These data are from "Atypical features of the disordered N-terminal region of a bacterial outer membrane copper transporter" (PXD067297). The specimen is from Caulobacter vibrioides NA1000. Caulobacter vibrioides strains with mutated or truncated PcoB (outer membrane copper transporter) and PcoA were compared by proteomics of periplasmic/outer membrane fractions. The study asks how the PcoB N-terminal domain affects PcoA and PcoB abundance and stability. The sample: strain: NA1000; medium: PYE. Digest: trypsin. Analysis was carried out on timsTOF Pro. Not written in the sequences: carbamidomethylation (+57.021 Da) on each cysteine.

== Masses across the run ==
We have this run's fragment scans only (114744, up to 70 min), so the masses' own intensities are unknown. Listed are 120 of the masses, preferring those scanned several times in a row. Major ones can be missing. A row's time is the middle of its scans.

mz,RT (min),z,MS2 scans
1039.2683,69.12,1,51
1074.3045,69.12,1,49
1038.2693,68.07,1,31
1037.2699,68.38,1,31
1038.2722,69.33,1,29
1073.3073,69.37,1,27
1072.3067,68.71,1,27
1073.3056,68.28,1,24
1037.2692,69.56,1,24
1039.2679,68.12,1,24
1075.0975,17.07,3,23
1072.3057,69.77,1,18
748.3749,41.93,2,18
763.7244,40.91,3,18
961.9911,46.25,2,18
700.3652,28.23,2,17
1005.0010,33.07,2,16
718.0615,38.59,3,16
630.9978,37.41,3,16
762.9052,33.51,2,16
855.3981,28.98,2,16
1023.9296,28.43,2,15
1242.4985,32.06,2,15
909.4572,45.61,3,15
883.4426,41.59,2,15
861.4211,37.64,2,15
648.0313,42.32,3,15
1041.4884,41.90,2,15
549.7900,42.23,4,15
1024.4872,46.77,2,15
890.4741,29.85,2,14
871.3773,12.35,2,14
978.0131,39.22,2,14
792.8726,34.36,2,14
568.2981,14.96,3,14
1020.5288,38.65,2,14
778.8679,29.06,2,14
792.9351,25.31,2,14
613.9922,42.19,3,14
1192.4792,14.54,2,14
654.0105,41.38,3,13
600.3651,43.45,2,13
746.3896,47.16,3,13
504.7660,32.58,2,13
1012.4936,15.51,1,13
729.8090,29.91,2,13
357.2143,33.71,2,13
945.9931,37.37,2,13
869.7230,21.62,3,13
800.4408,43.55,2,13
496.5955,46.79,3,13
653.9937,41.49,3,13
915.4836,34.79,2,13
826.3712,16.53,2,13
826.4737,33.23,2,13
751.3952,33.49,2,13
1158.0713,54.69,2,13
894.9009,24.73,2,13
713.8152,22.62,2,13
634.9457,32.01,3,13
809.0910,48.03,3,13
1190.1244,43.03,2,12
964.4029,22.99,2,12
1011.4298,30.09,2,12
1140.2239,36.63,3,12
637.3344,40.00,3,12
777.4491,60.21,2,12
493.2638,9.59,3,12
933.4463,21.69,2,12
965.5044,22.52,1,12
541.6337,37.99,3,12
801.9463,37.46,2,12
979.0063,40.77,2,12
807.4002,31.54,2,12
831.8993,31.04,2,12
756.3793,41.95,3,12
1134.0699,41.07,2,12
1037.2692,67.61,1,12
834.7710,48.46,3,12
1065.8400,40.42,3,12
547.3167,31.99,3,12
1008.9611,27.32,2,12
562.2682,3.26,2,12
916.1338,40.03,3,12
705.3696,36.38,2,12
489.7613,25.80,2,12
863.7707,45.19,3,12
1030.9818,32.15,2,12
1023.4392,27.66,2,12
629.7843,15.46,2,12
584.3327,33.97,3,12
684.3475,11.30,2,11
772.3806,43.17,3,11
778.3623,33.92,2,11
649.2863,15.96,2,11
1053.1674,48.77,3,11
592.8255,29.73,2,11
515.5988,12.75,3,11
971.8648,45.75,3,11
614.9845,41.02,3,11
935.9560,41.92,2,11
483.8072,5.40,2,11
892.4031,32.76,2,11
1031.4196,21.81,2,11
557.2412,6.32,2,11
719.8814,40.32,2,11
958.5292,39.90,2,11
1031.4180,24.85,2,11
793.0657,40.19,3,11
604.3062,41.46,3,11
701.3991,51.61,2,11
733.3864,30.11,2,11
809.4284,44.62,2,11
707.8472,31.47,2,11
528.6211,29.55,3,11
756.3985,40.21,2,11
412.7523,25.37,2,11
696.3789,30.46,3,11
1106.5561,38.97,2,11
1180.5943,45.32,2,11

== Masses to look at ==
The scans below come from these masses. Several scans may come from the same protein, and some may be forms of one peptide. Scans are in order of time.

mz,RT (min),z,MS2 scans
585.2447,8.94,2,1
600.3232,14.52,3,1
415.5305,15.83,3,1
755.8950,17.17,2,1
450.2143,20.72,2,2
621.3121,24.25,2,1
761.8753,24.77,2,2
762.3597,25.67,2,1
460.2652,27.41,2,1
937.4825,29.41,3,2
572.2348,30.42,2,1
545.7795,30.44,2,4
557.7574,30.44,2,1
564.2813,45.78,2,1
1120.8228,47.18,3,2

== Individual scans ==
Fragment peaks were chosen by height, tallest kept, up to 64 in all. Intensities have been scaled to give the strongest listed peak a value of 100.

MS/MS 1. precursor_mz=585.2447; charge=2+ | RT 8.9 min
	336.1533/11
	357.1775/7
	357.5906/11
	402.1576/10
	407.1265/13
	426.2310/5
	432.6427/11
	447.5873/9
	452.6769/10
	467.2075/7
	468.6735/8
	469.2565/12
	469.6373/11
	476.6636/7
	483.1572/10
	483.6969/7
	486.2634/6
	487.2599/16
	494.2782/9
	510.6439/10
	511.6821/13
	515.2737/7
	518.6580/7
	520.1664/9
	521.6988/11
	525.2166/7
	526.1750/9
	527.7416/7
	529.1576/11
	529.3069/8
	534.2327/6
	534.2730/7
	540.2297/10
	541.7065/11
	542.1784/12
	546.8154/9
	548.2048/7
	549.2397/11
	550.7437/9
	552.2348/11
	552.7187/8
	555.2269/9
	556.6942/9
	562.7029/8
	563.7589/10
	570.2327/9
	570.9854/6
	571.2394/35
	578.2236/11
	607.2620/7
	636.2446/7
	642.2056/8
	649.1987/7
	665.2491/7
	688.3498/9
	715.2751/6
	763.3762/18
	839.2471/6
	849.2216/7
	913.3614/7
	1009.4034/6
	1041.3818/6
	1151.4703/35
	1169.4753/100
Identified fragments: -
Peptide candidates: unassigned

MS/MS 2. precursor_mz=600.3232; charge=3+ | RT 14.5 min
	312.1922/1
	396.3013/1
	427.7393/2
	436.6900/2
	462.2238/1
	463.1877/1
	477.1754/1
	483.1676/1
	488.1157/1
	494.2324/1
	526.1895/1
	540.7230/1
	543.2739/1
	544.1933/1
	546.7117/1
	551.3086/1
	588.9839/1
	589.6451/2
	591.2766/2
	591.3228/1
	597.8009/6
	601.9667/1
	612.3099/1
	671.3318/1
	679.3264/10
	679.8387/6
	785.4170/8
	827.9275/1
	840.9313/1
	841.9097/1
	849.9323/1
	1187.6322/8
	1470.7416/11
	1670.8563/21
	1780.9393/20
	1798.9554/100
Identified fragments: 427.7393 (y7++); 597.8009 (y10++); 679.3264 (y11++); 1470.7416 (y12); 785.4170 (y13++); 1670.8563 (y14); 551.3086 (b9++); 312.1922 (b3-NH3); 1798.9554 (parent)
Peptide candidates:
* KTVIYPNERNPQSPR - almost certain
Source protein: NADH-quinone oxidoreductase subunit I (nuoI, Q9A6Y4)

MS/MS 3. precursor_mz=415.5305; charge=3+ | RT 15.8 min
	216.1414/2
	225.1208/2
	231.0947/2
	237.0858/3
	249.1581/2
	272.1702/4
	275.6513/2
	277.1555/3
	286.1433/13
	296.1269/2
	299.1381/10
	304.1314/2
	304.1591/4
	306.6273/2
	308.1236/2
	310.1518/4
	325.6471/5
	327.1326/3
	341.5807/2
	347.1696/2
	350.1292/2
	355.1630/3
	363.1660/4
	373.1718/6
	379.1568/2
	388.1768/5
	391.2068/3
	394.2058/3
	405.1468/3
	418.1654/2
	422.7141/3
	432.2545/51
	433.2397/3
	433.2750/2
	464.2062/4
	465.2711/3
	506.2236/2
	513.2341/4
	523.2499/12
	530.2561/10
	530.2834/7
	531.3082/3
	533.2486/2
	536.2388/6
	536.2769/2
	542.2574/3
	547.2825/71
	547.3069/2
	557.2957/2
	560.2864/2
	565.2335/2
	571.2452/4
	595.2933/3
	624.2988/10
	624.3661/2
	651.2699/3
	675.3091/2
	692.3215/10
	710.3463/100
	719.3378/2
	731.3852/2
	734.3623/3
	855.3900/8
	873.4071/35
Identified fragments: 304.1591 (y2); 432.2545 (y3); 547.2825 (y4); 710.3463 (y5); 873.4071 (y6); 530.2561 (y4-NH3); 855.3900 (y6-H2O); 231.0947 (a2); 249.1581 (internal LY-CO); 277.1555 (internal LY); 299.1381 (internal YY-CO); 327.1326 (internal YY); 355.1630 (internal DKE-H2O); 373.1718 (internal DKE)
Peptide candidates:
* EELYYDKER - almost certain
Source protein: NADH-quinone oxidoreductase subunit I (nuoI, Q9A6Y4)

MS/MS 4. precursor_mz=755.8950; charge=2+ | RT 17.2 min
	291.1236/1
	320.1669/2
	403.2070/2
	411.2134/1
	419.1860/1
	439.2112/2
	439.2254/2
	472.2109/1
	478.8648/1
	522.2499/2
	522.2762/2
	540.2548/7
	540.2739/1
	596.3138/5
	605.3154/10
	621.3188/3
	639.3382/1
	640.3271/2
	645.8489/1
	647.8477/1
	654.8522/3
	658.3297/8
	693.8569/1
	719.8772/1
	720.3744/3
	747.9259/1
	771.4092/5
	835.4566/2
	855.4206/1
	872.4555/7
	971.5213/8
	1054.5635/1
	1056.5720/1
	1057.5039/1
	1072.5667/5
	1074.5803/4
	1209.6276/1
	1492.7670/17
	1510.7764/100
Identified fragments: 658.3297 (y6); 771.4092 (y7); 872.4555 (y8); 971.5213 (y9); 1072.5667 (y10); 1209.6276 (y11); 605.3154 (y11++); 654.8522 (y12++); 720.3744 (y13++); 439.2112 (b4); 540.2548 (b5); 855.4206 (y8-NH3); 1054.5635 (y10-H2O); 596.3138 (y11-H2O++); 645.8489 (y12-H2O++); 522.2499 (b5-H2O); 621.3188 (b6-H2O); 835.4566 (b8-H2O); 411.2134 (a4); 1510.7764 (parent); 439.2254 (internal HTVT)
Peptide candidates:
* AMVHTVTLTHSSAR - almost certain
Source protein: Type II secretion pathway protein D (pulD, A0A0H3C3Y1)

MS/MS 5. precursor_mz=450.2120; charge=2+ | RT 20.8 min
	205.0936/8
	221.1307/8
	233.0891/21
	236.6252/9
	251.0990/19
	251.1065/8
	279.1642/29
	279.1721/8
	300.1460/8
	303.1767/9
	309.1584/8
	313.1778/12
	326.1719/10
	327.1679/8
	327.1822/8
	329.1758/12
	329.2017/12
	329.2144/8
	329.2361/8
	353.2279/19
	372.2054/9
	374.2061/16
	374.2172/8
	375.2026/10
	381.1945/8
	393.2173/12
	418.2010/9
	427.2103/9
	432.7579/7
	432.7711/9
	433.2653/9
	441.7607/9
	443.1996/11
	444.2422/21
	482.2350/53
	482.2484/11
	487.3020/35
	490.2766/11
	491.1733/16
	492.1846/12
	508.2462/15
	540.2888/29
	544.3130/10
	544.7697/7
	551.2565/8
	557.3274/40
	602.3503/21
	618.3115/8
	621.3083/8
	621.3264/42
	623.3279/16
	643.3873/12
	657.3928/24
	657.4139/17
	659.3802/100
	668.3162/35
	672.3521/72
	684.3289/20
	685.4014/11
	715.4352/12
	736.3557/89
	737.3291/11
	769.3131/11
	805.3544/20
Identified fragments: 393.2173 (y3); 508.2462 (y4); 621.3264 (y5); 736.3557 (y6); 444.2422 (y4-CH4SO); 557.3274 (y5-CH4SO); 672.3521 (y6-CH4SO); 251.0990 (a2)
Peptide candidates:
* YDIDM[+15.9949]VK - almost certain
Source protein: NADH-quinone oxidoreductase subunit I (nuoI, Q9A6Y4)

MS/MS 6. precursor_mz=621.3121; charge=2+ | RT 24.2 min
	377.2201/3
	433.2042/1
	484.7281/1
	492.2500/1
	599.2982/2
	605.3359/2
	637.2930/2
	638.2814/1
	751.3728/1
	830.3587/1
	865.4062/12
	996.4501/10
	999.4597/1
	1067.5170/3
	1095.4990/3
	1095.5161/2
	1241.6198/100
Identified fragments: 377.2201 (y3); 492.2500 (y4); 605.3359 (y5); 637.2930 (b5); 865.4062 (b7); 433.2042 (b7++); 996.4501 (b8); 1095.5161 (b9); 1067.5170 (a9); 1241.6198 (parent)
Peptide candidates:
* TTRYDIDMVK - almost certain
Source protein: NADH-quinone oxidoreductase subunit I (nuoI, Q9A6Y4)

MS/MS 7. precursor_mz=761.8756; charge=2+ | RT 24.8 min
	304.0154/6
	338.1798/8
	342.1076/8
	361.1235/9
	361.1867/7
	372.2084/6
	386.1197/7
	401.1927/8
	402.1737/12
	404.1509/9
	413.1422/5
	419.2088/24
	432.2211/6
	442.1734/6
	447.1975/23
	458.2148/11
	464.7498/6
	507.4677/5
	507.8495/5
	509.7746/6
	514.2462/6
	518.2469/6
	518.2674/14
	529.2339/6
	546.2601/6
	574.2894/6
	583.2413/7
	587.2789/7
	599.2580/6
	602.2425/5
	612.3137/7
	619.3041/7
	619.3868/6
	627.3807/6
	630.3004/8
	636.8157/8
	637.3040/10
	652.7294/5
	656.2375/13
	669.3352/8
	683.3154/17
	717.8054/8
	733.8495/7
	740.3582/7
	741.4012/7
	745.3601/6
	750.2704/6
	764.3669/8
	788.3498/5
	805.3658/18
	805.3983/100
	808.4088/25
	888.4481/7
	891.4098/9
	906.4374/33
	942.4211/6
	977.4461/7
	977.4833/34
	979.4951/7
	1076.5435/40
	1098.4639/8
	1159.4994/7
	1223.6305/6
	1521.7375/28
Identified fragments: 338.1798 (y2); 637.3040 (y6); 805.3983 (y8); 906.4374 (y9); 977.4833 (y10); 1076.5435 (y11); 1223.6305 (y12); 612.3137 (y12++); 669.3352 (y13++); 447.1975 (b4); 546.2601 (b5); 888.4481 (y9-H2O); 529.2339 (b5-NH3); 518.2674 (a5); 361.1867 (internal NFV); 432.2211 (internal NFVA)
Peptide candidates:
* ANNFVATPAGNGAYR - almost certain
Source protein: Type II secretion pathway protein D (pulD, A0A0H3C3Y1)

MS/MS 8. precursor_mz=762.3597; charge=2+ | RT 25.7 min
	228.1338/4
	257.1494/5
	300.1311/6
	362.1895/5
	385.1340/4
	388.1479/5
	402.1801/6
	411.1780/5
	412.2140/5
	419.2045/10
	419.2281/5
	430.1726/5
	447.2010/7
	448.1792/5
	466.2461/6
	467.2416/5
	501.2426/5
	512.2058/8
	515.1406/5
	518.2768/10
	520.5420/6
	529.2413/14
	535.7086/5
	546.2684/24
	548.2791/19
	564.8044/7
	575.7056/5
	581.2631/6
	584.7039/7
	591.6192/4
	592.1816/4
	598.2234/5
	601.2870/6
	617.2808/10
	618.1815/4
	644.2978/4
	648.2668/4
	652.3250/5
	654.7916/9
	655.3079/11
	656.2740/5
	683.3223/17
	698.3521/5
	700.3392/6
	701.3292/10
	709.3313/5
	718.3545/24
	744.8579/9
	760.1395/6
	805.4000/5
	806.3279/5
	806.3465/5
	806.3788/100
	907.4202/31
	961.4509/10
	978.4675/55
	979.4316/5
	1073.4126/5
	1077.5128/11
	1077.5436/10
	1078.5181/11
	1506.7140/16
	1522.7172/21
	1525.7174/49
Relative to scan 7, this peptide measures about 0.97 Da heavier. Recurring here: scan 7's b4 and b5. Shifted by that mass: that scan's y8 to 806.3788, y9 to 907.4202, y10 to 978.4675.
Identified fragments: 466.2461 (y4); 581.2631 (y5); 709.3313 (y7); 806.3788 (y8); 907.4202 (y9); 978.4675 (y10); 1077.5436 (y11); 300.1311 (b3); 447.2010 (b4); 546.2684 (b5); 718.3545 (b7); 961.4509 (y10-NH3); 430.1726 (b4-NH3); 529.2413 (b5-NH3); 700.3392 (b7-H2O); 701.3292 (b7-NH3); 419.2045 (a4); 518.2768 (a5); 419.2281 (internal FVAT)
Peptide candidates:
* ANNFVATPAGN[+0.9840]GAYR - highly likely
Source protein: Type II secretion pathway protein D (pulD, A0A0H3C3Y1)

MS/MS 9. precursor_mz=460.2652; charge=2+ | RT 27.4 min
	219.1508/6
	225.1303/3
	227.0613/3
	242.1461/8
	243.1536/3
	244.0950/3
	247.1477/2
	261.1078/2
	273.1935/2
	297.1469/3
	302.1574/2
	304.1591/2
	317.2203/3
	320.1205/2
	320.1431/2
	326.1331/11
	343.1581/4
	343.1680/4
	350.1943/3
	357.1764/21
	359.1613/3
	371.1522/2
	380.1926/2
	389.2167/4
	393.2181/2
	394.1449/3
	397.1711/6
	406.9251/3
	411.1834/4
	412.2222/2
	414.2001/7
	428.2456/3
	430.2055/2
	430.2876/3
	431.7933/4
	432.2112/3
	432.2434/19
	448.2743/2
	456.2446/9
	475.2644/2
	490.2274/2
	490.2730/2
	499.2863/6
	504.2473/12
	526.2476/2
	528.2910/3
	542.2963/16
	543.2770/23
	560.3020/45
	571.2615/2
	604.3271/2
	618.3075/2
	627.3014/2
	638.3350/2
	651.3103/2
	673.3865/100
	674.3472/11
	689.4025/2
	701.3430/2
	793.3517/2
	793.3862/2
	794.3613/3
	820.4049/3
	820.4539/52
Identified fragments: 317.2203 (y3); 432.2434 (y4); 560.3020 (y5); 673.3865 (y6); 820.4539 (y7); 542.2963 (y5-H2O); 543.2770 (y5-NH3); 219.1508 (a2); 343.1581 (internal QDV); 357.1764 (internal IQD); 389.2167 (internal FIQ); 414.2001 (internal QDVA); 456.2446 (internal IQDV); 504.2473 (internal FIQD)
Peptide candidates:
* VFIQDVAK - almost certain
Source protein: Type II secretion pathway protein D (pulD, A0A0H3C3Y1)

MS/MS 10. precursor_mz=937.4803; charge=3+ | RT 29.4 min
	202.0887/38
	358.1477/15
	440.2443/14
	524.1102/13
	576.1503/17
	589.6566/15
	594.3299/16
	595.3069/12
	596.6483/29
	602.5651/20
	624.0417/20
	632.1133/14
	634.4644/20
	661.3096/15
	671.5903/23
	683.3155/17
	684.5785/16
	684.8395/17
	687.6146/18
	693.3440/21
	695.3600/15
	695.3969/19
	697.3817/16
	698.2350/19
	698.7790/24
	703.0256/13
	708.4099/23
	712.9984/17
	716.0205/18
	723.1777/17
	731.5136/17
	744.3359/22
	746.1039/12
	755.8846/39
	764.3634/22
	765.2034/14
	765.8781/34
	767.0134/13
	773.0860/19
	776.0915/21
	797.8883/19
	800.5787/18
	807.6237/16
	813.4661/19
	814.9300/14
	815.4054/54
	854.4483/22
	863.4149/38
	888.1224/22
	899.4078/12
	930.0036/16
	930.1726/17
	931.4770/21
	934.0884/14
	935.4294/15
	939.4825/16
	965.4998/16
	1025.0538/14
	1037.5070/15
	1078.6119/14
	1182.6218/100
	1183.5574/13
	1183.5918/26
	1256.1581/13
Identified fragments: 813.4661 (y8); 1182.6218 (y12); 1025.0538 (y22++); 661.3096 (b8); 863.4149 (b10); 930.0036 (y20-H2O++); 965.4998 (y21-H2O++); 931.4770 (parent-H2O+++)
Peptide candidates:
* TATGASTATTAPSAPVAATPSANGPQATIAR - about even
Source protein: Type II secretion pathway protein D (pulD, A0A0H3C3Y1), if the peptide is right

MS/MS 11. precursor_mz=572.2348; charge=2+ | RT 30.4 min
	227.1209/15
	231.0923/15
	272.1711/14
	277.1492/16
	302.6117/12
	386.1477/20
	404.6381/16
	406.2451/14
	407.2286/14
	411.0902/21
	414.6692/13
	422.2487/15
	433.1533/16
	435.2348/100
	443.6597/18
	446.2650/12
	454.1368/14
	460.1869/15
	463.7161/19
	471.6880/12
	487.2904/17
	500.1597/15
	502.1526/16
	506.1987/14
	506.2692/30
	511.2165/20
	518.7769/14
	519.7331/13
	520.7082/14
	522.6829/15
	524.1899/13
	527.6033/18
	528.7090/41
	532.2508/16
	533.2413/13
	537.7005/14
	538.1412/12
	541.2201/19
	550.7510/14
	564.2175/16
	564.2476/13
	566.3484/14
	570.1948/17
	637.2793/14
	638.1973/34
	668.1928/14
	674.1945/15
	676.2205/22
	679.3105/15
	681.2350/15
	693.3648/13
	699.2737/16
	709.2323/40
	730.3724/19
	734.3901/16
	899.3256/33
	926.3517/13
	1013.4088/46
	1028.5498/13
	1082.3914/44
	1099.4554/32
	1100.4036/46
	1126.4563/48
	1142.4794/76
Identified fragments: -
Peptide candidates: no peptide assigned

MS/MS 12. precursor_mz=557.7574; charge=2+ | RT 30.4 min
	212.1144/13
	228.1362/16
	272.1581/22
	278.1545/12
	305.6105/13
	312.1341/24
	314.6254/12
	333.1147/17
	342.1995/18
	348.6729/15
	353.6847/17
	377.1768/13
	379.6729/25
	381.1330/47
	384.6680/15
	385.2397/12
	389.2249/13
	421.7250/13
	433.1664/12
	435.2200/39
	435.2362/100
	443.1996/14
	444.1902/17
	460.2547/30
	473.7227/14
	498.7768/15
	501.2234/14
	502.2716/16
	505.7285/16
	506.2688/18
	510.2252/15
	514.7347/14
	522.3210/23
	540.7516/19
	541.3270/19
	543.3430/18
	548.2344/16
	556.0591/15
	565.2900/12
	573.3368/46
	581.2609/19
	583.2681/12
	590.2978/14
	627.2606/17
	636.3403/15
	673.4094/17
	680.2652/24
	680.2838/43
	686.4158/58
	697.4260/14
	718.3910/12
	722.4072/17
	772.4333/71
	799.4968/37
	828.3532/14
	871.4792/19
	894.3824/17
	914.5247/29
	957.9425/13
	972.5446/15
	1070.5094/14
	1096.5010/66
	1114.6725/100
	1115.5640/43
Identified fragments: -
Peptide candidates: no confident match

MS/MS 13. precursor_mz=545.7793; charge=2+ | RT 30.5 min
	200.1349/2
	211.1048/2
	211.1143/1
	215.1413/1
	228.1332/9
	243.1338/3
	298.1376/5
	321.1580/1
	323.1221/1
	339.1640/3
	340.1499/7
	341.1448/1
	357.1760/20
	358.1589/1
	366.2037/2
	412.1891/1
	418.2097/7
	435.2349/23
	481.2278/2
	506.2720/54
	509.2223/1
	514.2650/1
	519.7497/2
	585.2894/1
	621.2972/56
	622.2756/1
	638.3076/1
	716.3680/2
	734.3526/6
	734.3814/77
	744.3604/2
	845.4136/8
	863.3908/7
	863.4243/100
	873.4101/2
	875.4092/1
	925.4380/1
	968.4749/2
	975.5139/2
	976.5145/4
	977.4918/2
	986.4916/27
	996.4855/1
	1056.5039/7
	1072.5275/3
Identified fragments: 435.2349 (y3); 506.2720 (y4); 621.2972 (y5); 734.3814 (y6); 863.4243 (y7); 976.5145 (y8); 228.1332 (b2); 357.1760 (b3); 585.2894 (b5); 321.1580 (y2-NH3); 418.2097 (y3-NH3); 716.3680 (y6-H2O); 845.4136 (y7-H2O); 211.1048 (b2-NH3); 339.1640 (b3-H2O); 340.1499 (b3-NH3); 638.3076 (b6-H2O); 243.1338 (internal LE); 358.1589 (internal ELD)
Peptide candidates:
* NLELDAPYR - almost certain
Source protein: NADH-quinone oxidoreductase subunit I (nuoI, Q9A6Y4)

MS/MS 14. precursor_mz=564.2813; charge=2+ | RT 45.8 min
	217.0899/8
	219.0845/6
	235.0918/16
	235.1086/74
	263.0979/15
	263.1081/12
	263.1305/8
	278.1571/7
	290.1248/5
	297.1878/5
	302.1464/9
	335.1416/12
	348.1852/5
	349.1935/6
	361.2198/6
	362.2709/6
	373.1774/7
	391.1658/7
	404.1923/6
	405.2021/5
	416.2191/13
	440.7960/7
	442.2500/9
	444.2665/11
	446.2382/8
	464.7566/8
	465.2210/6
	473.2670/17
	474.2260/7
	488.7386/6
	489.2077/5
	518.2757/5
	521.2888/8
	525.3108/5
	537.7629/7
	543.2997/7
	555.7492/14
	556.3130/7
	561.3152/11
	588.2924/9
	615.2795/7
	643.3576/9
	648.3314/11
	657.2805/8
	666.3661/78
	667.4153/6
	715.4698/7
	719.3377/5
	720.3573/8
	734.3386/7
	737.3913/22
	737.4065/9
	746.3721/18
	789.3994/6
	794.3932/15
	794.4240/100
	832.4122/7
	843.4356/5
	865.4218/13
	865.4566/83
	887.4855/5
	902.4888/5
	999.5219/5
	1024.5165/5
Identified fragments: 278.1571 (y2); 349.1935 (y3); 666.3661 (y6); 737.4065 (y7); 794.4240 (y8); 865.4566 (y9); 263.0979 (b2); 391.1658 (b4); 444.2665 (y4-H2O); 832.4122 (b9-H2O); 235.1086 (a2)
Peptide candidates:
* DFAGAFGLAMK - almost certain
Source protein: NADH-quinone oxidoreductase subunit I (nuoI, Q9A6Y4)

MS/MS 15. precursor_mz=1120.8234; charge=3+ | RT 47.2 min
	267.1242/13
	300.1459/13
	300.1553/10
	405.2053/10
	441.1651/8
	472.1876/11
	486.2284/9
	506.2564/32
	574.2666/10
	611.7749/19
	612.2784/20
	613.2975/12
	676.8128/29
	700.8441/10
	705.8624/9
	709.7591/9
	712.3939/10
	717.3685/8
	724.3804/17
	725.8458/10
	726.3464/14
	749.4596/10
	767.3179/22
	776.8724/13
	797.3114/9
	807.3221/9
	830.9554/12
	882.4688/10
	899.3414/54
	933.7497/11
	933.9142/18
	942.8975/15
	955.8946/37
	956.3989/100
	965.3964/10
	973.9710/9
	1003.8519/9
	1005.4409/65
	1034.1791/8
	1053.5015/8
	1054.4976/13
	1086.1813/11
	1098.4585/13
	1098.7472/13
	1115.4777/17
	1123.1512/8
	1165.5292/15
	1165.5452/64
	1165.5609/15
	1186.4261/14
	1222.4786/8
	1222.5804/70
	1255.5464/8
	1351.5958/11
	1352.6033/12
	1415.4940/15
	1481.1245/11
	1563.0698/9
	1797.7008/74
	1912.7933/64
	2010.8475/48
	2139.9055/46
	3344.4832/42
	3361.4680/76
Identified fragments: 405.2053 (y3); 506.2564 (y4); 1165.5452 (y10); 1222.5804 (y11); 1351.5958 (y12); 725.8458 (y13++); 1053.5015 (y19++); 767.3179 (b6); 1415.4940 (b11); 1797.7008 (b15); 574.2666 (y10-H2O++); 300.1553 (internal DAI); 472.1876 (internal CPVD); 726.3464 (y13++ 13C); 1352.6033 (y12 13C)
Peptide candidates:
* CIYCGLCQEACPVDAIVEGPNTEFATETR - highly likely
Source protein: NADH-quinone oxidoreductase subunit I (nuoI, Q9A6Y4)

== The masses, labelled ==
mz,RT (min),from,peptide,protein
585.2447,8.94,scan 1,no label,-
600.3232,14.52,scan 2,KTVIYPNERNPQSPR,nuoI
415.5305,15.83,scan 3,EELYYDKER,nuoI
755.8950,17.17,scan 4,AMVHTVTLTHSSAR,pulD
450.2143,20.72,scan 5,YDIDM[+15.9949]VK,nuoI
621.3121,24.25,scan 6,TTRYDIDMVK,nuoI
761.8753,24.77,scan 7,ANNFVATPAGNGAYR,pulD
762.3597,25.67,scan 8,ANNFVATPAGN[+0.9840]GAYR,pulD
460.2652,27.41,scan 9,VFIQDVAK,pulD
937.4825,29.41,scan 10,TATGASTATTAPSAPVAATPSANGPQATIAR (uncertain),"pulD, if the peptide is right"
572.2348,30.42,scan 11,no label,-
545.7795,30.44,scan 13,NLELDAPYR,nuoI
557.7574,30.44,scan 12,no label,-
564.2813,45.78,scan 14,DFAGAFGLAMK,nuoI
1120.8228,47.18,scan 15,CIYCGLCQEACPVDAIVEGPNTEFATETR,nuoI

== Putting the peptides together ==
- Scans 2, 3, 5, 6, 13, 14 and 15: 7 peptides of NADH-quinone oxidoreductase subunit I (nuoI, Q9A6Y4). These scans cover residues 16-26, 33-47, 93-140 and 155-163 of its 163 residues.
- Scans 4, 7, 8 and 9: 3 peptides of Type II secretion pathway protein D (pulD, A0A0H3C3Y1). These scans cover residues 46-53, 92-106 and 186-199 of its 687 residues. Scan 10 may belong here too.